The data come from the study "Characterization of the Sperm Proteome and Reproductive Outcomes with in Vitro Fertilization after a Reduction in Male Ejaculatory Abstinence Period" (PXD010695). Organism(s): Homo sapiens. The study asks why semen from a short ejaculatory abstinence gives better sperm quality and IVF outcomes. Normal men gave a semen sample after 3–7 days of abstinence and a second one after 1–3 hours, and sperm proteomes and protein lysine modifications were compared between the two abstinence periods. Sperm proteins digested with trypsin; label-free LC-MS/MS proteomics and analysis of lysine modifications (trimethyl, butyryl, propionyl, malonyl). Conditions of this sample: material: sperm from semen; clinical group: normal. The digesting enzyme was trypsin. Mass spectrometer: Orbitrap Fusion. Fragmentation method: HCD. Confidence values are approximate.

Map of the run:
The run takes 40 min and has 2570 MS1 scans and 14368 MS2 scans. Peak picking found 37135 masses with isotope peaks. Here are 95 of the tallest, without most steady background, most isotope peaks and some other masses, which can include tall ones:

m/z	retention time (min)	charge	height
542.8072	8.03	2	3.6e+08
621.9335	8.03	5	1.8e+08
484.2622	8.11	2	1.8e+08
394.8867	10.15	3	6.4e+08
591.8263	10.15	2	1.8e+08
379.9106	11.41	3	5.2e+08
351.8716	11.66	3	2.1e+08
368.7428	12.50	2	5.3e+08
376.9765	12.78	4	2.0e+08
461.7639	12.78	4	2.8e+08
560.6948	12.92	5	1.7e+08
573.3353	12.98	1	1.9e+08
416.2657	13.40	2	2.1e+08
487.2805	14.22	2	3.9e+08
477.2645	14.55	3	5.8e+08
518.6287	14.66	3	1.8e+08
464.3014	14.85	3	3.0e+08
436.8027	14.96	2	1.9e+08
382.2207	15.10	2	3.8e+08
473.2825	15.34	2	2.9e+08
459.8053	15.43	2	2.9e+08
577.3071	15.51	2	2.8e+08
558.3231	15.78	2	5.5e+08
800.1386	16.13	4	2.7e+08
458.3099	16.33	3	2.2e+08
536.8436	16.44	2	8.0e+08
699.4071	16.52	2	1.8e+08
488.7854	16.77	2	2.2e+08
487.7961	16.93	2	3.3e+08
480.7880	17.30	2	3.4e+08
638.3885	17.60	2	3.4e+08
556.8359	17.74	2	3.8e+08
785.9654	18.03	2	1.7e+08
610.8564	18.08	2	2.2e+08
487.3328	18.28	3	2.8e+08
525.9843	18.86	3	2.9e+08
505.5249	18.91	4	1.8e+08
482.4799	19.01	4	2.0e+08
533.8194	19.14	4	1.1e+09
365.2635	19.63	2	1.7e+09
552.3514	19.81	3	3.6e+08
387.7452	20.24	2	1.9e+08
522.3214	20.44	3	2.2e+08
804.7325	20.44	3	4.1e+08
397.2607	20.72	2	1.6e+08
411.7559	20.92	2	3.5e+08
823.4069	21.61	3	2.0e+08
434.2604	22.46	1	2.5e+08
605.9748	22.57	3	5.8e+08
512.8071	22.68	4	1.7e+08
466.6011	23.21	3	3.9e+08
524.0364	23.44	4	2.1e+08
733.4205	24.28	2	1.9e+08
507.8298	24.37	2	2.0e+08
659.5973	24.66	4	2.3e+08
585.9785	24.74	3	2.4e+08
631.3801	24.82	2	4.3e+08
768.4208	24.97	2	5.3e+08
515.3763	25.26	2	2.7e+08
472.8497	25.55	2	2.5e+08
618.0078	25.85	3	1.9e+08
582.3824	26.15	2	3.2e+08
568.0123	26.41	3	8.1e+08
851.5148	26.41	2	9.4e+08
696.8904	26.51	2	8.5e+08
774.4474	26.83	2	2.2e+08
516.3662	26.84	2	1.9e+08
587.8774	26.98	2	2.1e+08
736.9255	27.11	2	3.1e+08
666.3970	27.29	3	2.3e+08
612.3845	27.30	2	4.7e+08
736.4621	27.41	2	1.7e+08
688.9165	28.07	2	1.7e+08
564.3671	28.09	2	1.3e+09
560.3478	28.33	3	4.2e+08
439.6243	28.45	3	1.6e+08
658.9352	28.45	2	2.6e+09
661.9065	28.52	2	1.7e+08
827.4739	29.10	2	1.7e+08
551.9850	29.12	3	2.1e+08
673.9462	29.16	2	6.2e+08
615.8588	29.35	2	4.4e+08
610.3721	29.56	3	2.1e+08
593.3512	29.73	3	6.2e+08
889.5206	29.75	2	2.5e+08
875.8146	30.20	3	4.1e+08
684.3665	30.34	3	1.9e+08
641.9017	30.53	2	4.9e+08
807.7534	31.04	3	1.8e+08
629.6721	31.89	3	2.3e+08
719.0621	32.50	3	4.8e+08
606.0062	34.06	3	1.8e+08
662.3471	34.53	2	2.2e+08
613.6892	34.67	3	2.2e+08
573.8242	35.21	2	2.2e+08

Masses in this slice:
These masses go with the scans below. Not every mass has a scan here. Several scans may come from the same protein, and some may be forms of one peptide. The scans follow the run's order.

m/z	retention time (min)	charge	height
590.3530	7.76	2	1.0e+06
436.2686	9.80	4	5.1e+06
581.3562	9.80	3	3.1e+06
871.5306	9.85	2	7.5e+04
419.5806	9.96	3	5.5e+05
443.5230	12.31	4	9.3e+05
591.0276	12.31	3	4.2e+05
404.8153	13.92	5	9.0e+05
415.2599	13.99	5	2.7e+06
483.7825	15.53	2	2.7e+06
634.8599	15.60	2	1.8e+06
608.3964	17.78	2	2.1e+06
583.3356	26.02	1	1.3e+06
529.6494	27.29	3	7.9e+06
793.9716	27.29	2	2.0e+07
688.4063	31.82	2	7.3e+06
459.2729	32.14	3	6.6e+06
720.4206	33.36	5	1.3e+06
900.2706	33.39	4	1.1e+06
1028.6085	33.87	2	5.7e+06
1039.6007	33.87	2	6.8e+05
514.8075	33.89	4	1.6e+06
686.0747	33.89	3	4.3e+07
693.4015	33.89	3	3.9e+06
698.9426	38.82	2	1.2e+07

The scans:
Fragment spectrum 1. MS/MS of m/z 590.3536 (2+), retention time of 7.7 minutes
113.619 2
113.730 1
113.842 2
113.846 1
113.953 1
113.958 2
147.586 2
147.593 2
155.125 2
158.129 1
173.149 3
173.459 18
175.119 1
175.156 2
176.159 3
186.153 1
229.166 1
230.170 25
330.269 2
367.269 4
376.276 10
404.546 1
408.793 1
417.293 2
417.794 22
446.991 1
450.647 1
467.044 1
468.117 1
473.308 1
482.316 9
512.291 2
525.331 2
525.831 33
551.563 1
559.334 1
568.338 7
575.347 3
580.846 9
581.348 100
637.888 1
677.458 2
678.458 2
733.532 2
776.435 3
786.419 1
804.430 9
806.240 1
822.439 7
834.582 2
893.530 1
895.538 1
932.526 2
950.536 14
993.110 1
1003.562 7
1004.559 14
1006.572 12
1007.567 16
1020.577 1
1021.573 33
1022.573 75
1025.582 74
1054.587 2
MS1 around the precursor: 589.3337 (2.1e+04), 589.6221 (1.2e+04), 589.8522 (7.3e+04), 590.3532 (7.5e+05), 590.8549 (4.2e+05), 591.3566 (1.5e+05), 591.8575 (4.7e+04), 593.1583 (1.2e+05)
Peptide: unknown

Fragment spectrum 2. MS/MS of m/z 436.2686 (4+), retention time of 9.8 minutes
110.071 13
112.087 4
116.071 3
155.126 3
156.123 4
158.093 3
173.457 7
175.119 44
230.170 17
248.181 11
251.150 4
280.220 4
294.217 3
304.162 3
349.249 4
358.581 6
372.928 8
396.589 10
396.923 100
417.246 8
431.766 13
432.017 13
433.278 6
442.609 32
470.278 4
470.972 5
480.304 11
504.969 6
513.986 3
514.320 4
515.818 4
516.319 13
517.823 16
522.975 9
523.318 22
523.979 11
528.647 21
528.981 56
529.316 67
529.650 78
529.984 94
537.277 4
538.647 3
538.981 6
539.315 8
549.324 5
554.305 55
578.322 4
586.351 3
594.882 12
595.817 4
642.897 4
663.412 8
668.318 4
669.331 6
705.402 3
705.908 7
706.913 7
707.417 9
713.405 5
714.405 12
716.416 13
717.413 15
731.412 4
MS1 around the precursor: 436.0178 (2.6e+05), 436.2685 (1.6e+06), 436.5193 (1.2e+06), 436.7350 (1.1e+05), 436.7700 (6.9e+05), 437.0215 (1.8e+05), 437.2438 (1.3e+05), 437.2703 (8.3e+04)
Peptide: [TMT6plex]-K[TMT6plex]K[TMT6plex]EDHLER (0.98)
Peak identities:
b4^3: 396.923
y4: 554.305
y1: 175.119
b5^3: 442.609
b7^3: 523.318
whole tag: 230.170
precursor-17^4: 432.017
precursor-18^4: 431.766
Imm-H: 110.071
b4^2: 594.882
b6^3: 480.304
b5^2: 663.412
y3: 417.246
b3^3: 358.581
y5: 669.331
Imm-R-17: 112.087
y7^2: 578.322
y4-17: 537.277
y2: 304.162
y1-17: 158.093
b1^2: 294.217

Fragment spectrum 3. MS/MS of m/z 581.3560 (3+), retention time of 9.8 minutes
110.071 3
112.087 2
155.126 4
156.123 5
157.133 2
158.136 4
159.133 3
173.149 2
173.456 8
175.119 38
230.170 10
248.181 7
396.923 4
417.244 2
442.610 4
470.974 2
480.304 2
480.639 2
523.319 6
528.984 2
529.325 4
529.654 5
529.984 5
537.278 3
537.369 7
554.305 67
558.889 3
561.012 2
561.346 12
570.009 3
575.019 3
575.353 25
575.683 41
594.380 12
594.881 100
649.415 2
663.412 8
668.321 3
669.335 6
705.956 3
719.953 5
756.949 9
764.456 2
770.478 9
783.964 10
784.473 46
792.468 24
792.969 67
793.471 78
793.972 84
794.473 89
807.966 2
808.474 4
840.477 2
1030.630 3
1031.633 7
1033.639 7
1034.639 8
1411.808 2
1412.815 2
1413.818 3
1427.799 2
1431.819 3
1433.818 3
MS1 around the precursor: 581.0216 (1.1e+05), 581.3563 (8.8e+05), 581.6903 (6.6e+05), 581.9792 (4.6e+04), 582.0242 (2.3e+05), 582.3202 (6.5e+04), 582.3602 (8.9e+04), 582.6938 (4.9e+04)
Same neutral mass as scan 2, at another charge and at about the same time. Recurring here: that scan's b4^2, b5^2, y1, y3, y4 and y5.
Peptide: [TMT6plex]-K[TMT6plex]K[TMT6plex]EDHLER (0.99)
Peak identities:
b4^2: 594.881
y4: 554.305
b7^2: 784.473
precursor-17^3: 575.683
y1: 175.119
precursor-18^3: 575.353
whole tag: 230.170
b5^2: 663.412
b3^2: 537.369
y5: 669.335
b6^2: 719.953
y4-17: 537.278
Imm-H: 110.071
y3: 417.244
Imm-R-17: 112.087

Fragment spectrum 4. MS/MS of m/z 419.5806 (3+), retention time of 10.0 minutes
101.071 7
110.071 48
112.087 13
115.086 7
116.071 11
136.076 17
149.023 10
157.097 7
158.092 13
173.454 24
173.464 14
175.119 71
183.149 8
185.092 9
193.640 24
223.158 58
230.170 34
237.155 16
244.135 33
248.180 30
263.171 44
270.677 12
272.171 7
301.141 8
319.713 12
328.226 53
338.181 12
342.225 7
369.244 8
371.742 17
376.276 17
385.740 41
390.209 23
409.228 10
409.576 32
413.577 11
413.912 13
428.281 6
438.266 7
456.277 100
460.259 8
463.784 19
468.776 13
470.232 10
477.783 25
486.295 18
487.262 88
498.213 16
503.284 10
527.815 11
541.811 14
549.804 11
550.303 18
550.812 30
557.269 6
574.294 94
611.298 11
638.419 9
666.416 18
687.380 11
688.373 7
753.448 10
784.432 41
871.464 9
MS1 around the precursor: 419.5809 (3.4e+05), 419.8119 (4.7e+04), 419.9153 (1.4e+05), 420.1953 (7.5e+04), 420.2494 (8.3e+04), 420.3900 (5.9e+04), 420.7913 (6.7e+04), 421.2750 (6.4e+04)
Peptide: [TMT6plex]-RSPISPSQR (0.99)
Peak identities:
b2-17: 456.277
y5: 574.294
y4: 487.262
y1: 175.119
b5^2: 385.740
y7: 784.432
whole tag: 230.170
y4^2: 244.135
b7^2: 477.783
b1^2: 193.640
y3: 390.209
b4-17: 666.416
b2^2: 237.155
b8^2: 541.811
Imm-R-17: 112.087
b7-18^2: 468.776
precursor-18^3 M+1: 413.912
y1-17: 158.092
y6: 687.380
precursor-18^3: 413.577
y4-17: 470.232
b5-17: 753.448
internal SP: 185.092
y8: 871.464
Imm-Q: 101.071
internal SP-28: 157.097
b4^2: 342.225
y5-17: 557.269

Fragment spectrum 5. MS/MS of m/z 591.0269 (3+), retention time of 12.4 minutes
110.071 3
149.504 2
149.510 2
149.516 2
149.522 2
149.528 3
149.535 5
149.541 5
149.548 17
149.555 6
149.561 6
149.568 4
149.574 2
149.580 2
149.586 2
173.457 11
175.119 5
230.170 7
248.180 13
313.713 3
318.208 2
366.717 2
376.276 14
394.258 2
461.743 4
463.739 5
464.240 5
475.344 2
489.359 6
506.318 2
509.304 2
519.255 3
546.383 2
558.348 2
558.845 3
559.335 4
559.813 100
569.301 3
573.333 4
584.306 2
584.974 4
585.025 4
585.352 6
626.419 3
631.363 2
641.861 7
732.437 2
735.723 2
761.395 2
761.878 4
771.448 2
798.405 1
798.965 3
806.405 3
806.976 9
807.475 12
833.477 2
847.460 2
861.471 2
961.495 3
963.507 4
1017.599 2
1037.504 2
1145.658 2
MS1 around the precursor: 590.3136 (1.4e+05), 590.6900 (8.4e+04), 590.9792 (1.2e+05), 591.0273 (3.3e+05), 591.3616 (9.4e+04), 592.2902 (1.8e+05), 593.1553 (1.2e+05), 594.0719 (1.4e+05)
Peptide: [TMT6plex]-K[TMT6plex]AETEQHIK[TMT6plex] (0.95)
Peak identities:
y1: 376.276
whole tag: 230.170
b7^2: 641.861
precursor-17^3: 585.352
y2: 489.359
b6^2: 573.333
precursor-18^3: 585.025
Imm-H: 110.071
y3: 626.419
y3^2: 313.713
b6: 1145.658
b5^2: 509.304
b3^2: 394.258
b5: 1017.599

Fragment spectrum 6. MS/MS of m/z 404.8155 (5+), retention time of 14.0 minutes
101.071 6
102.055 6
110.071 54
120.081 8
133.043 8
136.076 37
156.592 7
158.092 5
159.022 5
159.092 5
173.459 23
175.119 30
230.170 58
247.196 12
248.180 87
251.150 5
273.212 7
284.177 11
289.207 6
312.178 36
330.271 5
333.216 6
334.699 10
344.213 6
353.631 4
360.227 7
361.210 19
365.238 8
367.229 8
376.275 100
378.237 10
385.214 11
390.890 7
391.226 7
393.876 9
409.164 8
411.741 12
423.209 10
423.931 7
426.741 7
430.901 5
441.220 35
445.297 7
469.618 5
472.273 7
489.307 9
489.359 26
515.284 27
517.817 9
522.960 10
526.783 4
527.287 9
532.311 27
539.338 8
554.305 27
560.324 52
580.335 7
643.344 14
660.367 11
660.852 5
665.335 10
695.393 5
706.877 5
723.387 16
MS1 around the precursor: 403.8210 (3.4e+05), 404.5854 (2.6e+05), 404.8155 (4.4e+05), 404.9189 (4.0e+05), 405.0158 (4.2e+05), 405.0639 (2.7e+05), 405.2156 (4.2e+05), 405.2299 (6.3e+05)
Peptide: no reliable match

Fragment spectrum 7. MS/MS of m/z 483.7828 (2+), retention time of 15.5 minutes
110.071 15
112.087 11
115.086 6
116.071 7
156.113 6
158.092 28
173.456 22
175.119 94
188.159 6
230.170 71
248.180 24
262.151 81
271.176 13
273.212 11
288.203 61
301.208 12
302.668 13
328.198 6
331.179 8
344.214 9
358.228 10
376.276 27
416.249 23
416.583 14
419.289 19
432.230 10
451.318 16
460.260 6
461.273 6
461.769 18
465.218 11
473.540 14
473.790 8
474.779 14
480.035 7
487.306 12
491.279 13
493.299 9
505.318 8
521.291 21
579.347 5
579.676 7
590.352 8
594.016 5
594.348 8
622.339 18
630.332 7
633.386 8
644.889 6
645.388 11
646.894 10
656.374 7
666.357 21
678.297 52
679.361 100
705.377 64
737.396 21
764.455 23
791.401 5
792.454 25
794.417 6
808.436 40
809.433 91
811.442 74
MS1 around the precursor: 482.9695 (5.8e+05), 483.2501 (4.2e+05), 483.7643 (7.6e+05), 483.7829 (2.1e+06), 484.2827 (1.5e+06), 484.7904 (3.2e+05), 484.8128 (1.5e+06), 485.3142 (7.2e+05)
Peptide: [TMT6plex]-AGYTGLR (0.99)
Peak identities:
b5: 679.361
y1: 175.119
whole tag: 230.170
y2: 288.203
y1-17: 158.092
b3: 521.291
y6: 666.357
b4: 622.339
precursor-18^2: 474.779
y2-17: 271.176
b1: 301.208
Imm-R-17: 112.087
a1: 273.212
b2: 358.228
a3: 493.299
a4: 594.348
y3-17: 328.198

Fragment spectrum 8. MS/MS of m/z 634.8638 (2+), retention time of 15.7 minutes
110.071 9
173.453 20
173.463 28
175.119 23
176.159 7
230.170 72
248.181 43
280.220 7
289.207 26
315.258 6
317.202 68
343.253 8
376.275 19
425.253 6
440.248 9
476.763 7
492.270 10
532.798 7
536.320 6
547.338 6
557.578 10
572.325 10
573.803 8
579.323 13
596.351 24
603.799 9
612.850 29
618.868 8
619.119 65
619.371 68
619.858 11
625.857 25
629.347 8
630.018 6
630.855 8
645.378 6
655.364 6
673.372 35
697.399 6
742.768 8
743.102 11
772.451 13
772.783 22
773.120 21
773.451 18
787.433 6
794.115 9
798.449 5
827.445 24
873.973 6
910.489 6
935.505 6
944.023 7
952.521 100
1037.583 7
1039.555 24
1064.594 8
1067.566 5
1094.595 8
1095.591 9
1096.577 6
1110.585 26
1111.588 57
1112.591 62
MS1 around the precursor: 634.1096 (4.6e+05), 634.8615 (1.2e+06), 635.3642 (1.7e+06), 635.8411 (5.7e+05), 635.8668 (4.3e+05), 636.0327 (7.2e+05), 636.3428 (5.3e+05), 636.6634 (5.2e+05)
Peptide: [TMT6plex]-SPGTTPGPLGR (0.99)
Peak identities:
y10: 952.521
whole tag: 230.170
b1: 317.202
b5: 673.372
a1: 289.207
precursor-18^2: 625.857
y6: 596.351
b7: 827.445
y1: 175.119
y6-17: 579.323
b4: 572.325
b10 M+1: 1095.591
b10: 1094.595
y10^2: 476.763
b9: 1037.583
y4-17: 425.253
y7: 697.399
a5: 645.378
b5-18: 655.364
y8: 798.449

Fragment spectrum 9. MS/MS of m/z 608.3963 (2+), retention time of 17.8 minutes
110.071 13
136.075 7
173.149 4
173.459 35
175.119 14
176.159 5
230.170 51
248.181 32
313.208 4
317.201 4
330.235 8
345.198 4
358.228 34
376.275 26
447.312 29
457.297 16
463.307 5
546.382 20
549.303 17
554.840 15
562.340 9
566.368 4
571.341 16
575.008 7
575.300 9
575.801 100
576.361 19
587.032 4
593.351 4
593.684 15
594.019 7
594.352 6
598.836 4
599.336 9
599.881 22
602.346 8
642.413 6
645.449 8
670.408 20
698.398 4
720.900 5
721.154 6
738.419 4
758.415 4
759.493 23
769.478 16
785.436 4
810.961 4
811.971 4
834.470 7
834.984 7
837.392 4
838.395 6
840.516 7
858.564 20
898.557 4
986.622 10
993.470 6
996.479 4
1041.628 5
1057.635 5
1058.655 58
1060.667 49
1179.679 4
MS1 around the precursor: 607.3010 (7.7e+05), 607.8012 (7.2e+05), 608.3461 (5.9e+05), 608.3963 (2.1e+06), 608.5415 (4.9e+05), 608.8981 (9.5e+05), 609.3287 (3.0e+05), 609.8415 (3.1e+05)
Peptide: [TMT6plex]-QVNVVAK[TMT6plex] (0.99)
Peak identities:
whole tag: 230.170
b1: 358.228
y2: 447.312
y1: 376.275
y5: 759.493
precursor-17^2: 599.881
b4: 670.408
y3: 546.382
y6: 858.564
b5: 769.478
b2: 457.297
b3: 571.341
a1: 330.235
y4: 645.449
b6: 840.516
a4: 642.413

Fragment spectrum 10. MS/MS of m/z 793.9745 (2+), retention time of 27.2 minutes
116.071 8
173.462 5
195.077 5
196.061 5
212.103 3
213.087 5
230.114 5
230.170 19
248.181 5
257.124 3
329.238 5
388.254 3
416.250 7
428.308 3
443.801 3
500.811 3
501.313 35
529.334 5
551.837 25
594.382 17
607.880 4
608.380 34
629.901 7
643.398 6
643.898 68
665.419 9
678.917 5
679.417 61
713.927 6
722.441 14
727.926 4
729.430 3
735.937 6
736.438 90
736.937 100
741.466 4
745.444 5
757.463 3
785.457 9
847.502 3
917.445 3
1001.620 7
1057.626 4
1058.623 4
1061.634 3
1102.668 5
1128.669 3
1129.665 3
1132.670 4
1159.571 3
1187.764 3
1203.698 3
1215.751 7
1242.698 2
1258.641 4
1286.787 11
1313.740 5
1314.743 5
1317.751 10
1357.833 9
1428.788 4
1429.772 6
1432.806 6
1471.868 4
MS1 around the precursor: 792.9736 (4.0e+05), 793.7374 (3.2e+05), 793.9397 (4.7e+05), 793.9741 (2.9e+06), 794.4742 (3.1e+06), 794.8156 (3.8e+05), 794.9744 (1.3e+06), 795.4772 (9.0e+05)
Peptide: [TMT6plex]-WIK[TMT6plex]DTIAANP (0.90)
Peak identities:
b9^2 M+1: 736.937
b9^2: 736.438
b7^2: 643.898
b8^2: 679.417
b6^2: 608.380
b5^2: 551.837
whole tag: 230.170
b7: 1286.787
b8: 1357.833
precursor-17^2: 785.457
y1: 116.071
b4: 1001.620
b1: 416.250
b6: 1215.751
y2: 230.114
b5: 1102.668
y2-17: 213.087
b2: 529.334
b9-17^2: 727.926
b9: 1471.868
y2-18: 212.103
a1: 388.254
internal AAN: 257.124
a6: 1187.764

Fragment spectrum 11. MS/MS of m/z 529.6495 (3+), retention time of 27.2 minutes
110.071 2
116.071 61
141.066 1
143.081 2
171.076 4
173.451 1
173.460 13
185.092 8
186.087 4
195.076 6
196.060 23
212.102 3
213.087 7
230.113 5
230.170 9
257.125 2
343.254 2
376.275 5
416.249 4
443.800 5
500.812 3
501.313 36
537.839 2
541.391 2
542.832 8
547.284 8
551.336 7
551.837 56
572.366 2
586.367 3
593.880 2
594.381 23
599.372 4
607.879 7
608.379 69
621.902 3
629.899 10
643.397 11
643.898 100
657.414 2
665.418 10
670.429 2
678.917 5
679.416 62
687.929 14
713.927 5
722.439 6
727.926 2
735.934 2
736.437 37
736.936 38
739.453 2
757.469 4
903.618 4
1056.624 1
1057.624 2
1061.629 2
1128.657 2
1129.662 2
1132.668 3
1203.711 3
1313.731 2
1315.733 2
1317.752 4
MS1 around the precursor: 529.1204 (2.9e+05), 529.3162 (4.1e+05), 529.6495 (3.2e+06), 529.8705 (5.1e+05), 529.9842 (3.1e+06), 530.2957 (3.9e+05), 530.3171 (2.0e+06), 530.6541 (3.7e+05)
Same neutral mass as scan 10, in a different charge state and at about the same time. Shared peaks include that scan's b1, b5^2, b6^2, b7^2, b8^2, b9^2, y1 and y2.
Peptide: [TMT6plex]-WIK[TMT6plex]DTIAANP (0.99)
Peak identities:
b7^2: 643.898
b6^2: 608.379
b8^2: 679.416
y1: 116.071
b5^2: 551.837
b9^2 M+1: 736.936
b9^2: 736.437
b4^2: 501.313
whole tag: 230.170
b5-18^2: 542.832
y2-17: 213.087
b3^2: 443.800
y2: 230.113
b1: 416.249
b6-18^2: 599.372
internal AN: 186.087
y2-18: 212.102
b9-17^2: 727.926
internal AA: 143.081
internal AAN: 257.125

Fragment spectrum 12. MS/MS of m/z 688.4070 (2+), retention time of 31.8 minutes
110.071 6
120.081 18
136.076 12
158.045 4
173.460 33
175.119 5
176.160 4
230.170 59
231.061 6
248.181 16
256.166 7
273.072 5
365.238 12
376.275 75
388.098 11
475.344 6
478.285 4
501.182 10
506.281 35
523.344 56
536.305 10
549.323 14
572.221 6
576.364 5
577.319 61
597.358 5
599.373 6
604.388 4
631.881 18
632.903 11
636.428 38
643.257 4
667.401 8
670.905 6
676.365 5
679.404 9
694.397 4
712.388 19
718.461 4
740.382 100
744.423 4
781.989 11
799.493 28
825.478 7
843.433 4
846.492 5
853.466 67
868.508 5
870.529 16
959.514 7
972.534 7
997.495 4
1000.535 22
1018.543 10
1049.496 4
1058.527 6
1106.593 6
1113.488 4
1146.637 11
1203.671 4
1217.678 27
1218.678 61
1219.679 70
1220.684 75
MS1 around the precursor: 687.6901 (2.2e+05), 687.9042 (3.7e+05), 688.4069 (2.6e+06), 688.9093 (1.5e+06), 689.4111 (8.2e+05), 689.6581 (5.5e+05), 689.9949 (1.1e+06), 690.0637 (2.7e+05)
Peptide: [TMT6plex]-SYPYLFK[TMT6plex] (0.80)
Peak identities:
b4: 740.382
y1: 376.275
b5: 853.466
b3: 577.319
whole tag: 230.170
y2: 523.344
y3: 636.428
y4: 799.493
b6: 1000.535
a4: 712.388
Imm-F: 120.081
a3: 549.323
Imm-Y: 136.076
precursor-18^2: 679.404
a6: 972.534

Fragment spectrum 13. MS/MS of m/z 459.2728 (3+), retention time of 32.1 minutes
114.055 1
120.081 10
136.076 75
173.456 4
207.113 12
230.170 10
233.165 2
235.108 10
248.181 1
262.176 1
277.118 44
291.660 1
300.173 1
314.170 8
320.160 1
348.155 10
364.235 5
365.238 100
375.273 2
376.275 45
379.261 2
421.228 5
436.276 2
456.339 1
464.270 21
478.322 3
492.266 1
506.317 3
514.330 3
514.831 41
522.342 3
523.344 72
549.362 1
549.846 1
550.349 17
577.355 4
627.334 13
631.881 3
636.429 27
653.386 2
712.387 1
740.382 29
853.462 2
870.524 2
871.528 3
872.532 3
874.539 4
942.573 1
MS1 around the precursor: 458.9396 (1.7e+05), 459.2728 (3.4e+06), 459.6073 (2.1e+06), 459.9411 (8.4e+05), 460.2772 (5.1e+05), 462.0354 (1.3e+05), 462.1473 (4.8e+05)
Peptide: [TMT6plex]-SYPYLFK[TMT6plex] (0.80)
Peak identities:
Imm-Y: 136.076
y2: 523.344
y1: 376.275
b4: 740.382
y3: 636.429
whole tag: 230.170
Imm-F: 120.081
y2-17: 506.317
b5: 853.462
a4: 712.387
y2^2: 262.176

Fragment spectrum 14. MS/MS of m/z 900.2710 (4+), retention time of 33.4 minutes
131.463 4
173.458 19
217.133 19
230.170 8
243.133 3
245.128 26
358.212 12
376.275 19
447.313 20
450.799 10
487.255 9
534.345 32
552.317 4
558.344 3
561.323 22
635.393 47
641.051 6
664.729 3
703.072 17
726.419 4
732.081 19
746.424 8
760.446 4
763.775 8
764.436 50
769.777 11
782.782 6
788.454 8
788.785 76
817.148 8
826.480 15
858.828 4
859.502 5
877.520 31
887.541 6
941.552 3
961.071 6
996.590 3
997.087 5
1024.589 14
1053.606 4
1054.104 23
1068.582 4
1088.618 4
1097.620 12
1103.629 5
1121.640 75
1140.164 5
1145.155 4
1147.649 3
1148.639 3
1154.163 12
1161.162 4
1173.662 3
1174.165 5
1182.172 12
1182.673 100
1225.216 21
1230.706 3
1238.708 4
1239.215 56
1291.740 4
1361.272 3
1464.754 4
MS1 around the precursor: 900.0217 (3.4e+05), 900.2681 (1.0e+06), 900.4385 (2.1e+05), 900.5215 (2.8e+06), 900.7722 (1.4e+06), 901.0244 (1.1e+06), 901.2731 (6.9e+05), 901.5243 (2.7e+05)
Peptide: [TMT6plex]-K[TMT6plex]VVDNTTAK[TMT6plex]EFADSLGIPFLETSAK[TMT6plex] (0.99)
Peak identities:
b16^2: 1182.673
b16^3: 788.785
y8: 1121.640
b17^2: 1239.215
y5: 764.436
y4: 635.393
y3: 534.345
y6: 877.520
internal PF: 245.128
b13^2: 1054.104
y8^2: 561.323
y2: 447.313
internal PF-28: 217.133
b14^3: 732.081
y1: 376.275
b13^3: 703.072
b17^3: 826.480
y7: 1024.589
internal IPF: 358.212
b15^2: 1154.163
b14^2: 1097.620
b15^3: 769.777
b4^2: 450.799
internal PFLE: 487.255
whole tag: 230.170
b11^3: 641.051
b10^2: 887.541
b11^2: 961.071
b16-17^2: 1174.165
y8-18: 1103.629
b12^2 M+1: 997.087
y6-18: 859.502
b18^3: 858.828
b15-18^2: 1145.155
y8-18^2: 552.317
y10: 1291.740
b14-18^2: 1088.618
internal LE: 243.133
b12^2: 996.590
b12^3: 664.729
b6^2: 558.344
b17-17^2: 1230.706
b19^2: 1361.272
b16-18^2: 1173.662

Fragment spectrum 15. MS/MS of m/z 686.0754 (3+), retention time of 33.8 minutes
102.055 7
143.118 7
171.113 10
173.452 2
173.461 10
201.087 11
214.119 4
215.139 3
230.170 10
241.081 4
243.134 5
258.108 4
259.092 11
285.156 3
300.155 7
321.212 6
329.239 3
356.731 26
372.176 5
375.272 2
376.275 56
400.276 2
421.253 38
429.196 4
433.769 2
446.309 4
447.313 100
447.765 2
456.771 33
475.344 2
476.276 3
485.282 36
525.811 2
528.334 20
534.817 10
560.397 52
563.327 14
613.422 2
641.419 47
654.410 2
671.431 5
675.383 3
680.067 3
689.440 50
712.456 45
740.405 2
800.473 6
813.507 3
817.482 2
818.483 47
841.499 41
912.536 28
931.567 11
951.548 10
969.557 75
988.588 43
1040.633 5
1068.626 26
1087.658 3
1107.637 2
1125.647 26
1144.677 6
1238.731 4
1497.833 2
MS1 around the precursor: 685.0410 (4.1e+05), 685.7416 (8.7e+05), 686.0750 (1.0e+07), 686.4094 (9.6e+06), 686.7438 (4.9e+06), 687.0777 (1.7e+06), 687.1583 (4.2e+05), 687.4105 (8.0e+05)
Peptide: [TMT6plex]-VAGALAEAGVGLEEIAK[TMT6plex] (0.98)
Peak identities:
y2: 447.313
b9: 969.557
y1: 376.275
y3: 560.397
y4: 689.440
b5: 641.419
y5: 818.483
b6: 712.456
y7: 988.588
b7: 841.499
b8: 912.536
b10: 1068.626
b11: 1125.647
b4: 528.334
internal EE: 259.092
y6: 931.567
internal AE: 201.087
whole tag: 230.170
b9-18: 951.548
internal GL: 171.113
internal GL-28: 143.118
Imm-E: 102.055
internal GLE: 300.155
y9: 1144.677
internal LE: 243.134
a10: 1040.633
y4-18: 671.431
internal LEE: 372.176
internal EAG: 258.108
b12: 1238.731
internal GLEE: 429.196
internal GVG: 214.119
internal EE-18: 241.081
b1: 329.239
internal AGVG: 285.156
a7: 813.507
internal LE-28: 215.139
precursor-18^3: 680.067
y8: 1087.658
b2: 400.276
a5: 613.422
b11-18: 1107.637

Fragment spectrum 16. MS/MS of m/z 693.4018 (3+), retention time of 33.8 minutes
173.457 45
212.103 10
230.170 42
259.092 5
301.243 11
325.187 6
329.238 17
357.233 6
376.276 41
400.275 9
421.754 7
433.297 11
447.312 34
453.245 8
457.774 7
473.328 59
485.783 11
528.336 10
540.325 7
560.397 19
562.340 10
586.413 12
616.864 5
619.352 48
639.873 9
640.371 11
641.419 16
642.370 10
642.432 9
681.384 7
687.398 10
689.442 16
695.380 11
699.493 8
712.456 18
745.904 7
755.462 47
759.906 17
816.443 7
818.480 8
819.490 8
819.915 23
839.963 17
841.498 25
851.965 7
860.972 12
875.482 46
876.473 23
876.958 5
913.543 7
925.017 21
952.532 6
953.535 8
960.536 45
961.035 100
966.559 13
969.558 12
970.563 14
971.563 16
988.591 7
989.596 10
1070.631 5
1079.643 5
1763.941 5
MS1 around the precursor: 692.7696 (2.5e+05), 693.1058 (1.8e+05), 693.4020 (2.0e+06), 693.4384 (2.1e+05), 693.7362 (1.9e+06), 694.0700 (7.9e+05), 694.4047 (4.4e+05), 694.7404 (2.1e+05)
Peptide: no confident match

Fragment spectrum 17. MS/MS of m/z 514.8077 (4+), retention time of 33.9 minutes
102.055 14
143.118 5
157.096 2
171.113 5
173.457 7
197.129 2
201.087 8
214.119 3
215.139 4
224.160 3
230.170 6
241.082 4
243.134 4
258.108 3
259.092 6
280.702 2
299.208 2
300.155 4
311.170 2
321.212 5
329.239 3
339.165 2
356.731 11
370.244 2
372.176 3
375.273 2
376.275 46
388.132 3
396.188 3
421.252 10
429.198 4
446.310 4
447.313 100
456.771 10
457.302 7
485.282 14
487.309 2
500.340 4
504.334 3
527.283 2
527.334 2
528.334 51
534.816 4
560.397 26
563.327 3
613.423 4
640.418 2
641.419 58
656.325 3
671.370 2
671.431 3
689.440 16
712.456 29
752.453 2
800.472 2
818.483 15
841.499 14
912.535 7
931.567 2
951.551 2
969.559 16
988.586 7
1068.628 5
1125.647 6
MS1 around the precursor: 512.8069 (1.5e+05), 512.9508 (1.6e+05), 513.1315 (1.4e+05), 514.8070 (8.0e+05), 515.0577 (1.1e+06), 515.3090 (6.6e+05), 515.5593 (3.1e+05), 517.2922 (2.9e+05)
Same neutral mass as scan 15, at another charge and at about the same time. Recurring here: scan 15's b11, y1, y2, y3, y4, y5, y6 and y7.
Peptide: [TMT6plex]-VAGALAEAGVGLEEIAK[TMT6plex] (0.99)
Peak identities:
y2: 447.313
b5: 641.419
b4: 528.334
y1: 376.275
b6: 712.456
y3: 560.397
y4: 689.440
b9: 969.559
y5: 818.483
b7: 841.499
Imm-E: 102.055
internal AE: 201.087
y7: 988.586
b8: 912.535
b3: 457.302
internal EE: 259.092
b11: 1125.647
whole tag: 230.170
b10: 1068.628
internal GL: 171.113
internal GL-28: 143.118
internal GLE: 300.155
a5: 613.423
internal GLEE: 429.198
a4: 500.340
internal LE: 243.134
internal EE-18: 241.082
internal LE-28: 215.139
internal GVG: 214.119
b1: 329.239
internal LEE: 372.176
y2^2: 224.160
y4-18: 671.431
internal EAG: 258.108
b9-18: 951.551
y3^2: 280.702
internal GV: 157.096
y6: 931.567

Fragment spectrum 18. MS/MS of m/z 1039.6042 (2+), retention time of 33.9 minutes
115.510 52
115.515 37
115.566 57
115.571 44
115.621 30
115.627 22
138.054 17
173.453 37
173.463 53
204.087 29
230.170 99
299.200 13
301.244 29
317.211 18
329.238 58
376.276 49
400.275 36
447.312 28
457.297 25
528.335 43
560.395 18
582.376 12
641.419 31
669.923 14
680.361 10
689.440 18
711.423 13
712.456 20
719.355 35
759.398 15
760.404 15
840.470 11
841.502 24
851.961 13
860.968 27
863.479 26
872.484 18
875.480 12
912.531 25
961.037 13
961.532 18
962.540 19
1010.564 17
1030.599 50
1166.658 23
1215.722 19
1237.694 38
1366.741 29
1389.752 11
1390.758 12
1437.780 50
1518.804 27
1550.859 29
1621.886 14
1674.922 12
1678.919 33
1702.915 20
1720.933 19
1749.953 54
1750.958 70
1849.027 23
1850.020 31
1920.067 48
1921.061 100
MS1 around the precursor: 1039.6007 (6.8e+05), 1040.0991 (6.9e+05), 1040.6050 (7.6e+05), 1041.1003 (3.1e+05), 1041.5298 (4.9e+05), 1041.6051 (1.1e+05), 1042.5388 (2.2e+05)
Against scan 15, this peptide measures about 21.99 Da heavier. Recurring here: scan 15's b5, b6, b7, b8, y1, y2, y3 and y4. Shifted by that mass: scan 15's y5 to 840.470, y7 to 1010.564, y9 to 1166.658.
Peptide: [TMT6plex]-VAGALAEAGVGLEEIAK[TMT6plex] with a sodium ion in place of a proton (+21.982 Da); the site is not settled (0.90)
Peak identities:
whole tag: 230.170
y16 M+1: 1750.958
b1: 329.238
y16: 1749.953
y12: 1437.780
precursor-18^2: 1030.599
y1: 376.276
b4: 528.335
y10: 1237.694
b2: 400.275
y15: 1678.919
b5: 641.419
y11: 1366.741
a1: 301.244
y13: 1550.859
y2: 447.312
b14: 1518.804
b8: 912.531
b3: 457.297
b7: 841.502
y9: 1166.658
b16: 1702.915
b6: 712.456
y3: 560.395
y4: 689.440
y7: 1010.564
y14: 1621.886
b13 M+1: 1390.758
y16^2: 875.480
a16: 1674.922
y5: 840.470
b13: 1389.752

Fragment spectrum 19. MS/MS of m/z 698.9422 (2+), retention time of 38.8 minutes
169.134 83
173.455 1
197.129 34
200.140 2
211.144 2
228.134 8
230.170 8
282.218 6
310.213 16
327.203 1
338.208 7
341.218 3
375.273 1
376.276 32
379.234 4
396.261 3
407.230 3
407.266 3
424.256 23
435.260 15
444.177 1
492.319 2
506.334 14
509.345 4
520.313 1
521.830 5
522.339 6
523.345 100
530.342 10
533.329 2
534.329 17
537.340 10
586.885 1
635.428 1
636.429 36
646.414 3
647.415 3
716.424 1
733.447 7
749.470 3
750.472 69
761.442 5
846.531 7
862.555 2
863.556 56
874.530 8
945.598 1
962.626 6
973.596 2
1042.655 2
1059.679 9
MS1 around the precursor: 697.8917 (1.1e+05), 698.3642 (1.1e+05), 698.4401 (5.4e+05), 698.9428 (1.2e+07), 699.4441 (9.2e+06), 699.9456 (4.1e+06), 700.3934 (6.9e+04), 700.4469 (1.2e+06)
Peptide: [TMT6plex]-FRLDIFK[TMT6plex] (0.95)
Peak identities:
y2: 523.345
y3: 636.429
y1: 376.276
y5-17^2: 424.256
whole tag: 230.170
b5: 874.530
y5-18: 846.531
y4-18: 733.447
b4: 761.442
b3: 646.414
b2: 533.329

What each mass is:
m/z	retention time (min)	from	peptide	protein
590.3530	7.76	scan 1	unassigned	-
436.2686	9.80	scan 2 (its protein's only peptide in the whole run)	[TMT6plex]-K[TMT6plex]K[TMT6plex]EDHLER	GAS8 (rests on one peptide)
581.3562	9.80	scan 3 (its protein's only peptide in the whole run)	[TMT6plex]-K[TMT6plex]K[TMT6plex]EDHLER	GAS8 (rests on one peptide)
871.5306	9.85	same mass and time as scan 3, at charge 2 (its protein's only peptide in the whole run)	[TMT6plex]-K[TMT6plex]K[TMT6plex]EDHLER	GAS8 (rests on one peptide)
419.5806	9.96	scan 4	[TMT6plex]-RSPISPSQR	SPATA31H1
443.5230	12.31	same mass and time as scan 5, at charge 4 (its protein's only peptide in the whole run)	[TMT6plex]-K[TMT6plex]AETEQHIK[TMT6plex]	ARAP1 (rests on one peptide)
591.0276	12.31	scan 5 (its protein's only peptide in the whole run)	[TMT6plex]-K[TMT6plex]AETEQHIK[TMT6plex]	ARAP1 (rests on one peptide)
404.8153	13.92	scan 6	unassigned	-
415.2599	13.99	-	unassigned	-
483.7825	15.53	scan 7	[TMT6plex]-AGYTGLR	LAMB2
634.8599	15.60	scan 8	[TMT6plex]-SPGTTPGPLGR	SPATA31H1
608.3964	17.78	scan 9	[TMT6plex]-QVNVVAK[TMT6plex]	TKFC
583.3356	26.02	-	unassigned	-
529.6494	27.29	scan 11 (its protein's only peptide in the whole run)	[TMT6plex]-WIK[TMT6plex]DTIAANP	KLK2 (rests on one peptide)
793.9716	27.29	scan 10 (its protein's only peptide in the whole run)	[TMT6plex]-WIK[TMT6plex]DTIAANP	KLK2 (rests on one peptide)
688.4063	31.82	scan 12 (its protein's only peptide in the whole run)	[TMT6plex]-SYPYLFK[TMT6plex] (uncertain)	SMG1, if the peptide is right (rests on one peptide)
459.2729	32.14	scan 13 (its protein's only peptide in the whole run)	[TMT6plex]-SYPYLFK[TMT6plex] (uncertain)	SMG1, if the peptide is right (rests on one peptide)
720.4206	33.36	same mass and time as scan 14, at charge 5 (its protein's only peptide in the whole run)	[TMT6plex]-K[TMT6plex]VVDNTTAK[TMT6plex]EFADSLGIPFLETSAK[TMT6plex]	RAB1B (or a close relative) (rests on one peptide)
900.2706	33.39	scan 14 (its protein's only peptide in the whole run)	[TMT6plex]-K[TMT6plex]VVDNTTAK[TMT6plex]EFADSLGIPFLETSAK[TMT6plex]	RAB1B (or a close relative) (rests on one peptide)
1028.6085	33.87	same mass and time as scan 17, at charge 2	[TMT6plex]-VAGALAEAGVGLEEIAK[TMT6plex]	TKFC
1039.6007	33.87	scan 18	[TMT6plex]-VAGALAEAGVGLEEIAK[TMT6plex] with a sodium ion in place of a proton (+21.982 Da) (unlocalised)	TKFC
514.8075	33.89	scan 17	[TMT6plex]-VAGALAEAGVGLEEIAK[TMT6plex]	TKFC
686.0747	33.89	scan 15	[TMT6plex]-VAGALAEAGVGLEEIAK[TMT6plex]	TKFC
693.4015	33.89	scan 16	unassigned	-
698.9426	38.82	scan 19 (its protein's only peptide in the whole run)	[TMT6plex]-FRLDIFK[TMT6plex]	LARP1 (rests on one peptide)

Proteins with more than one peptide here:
- Scans 4 and 8: 2 peptides of Spermatogenesis-associated protein 31H1 (SPATA31H1, Q68DN1). These scans cover residues 460-470 and 1191-1199 of its 1984 residues.
- Scans 9, 15, 17 and 18: 2 peptides of Triokinase/FMN cyclase (TKFC, Q3LXA3). These scans cover residues 163-186 of its 575 residues.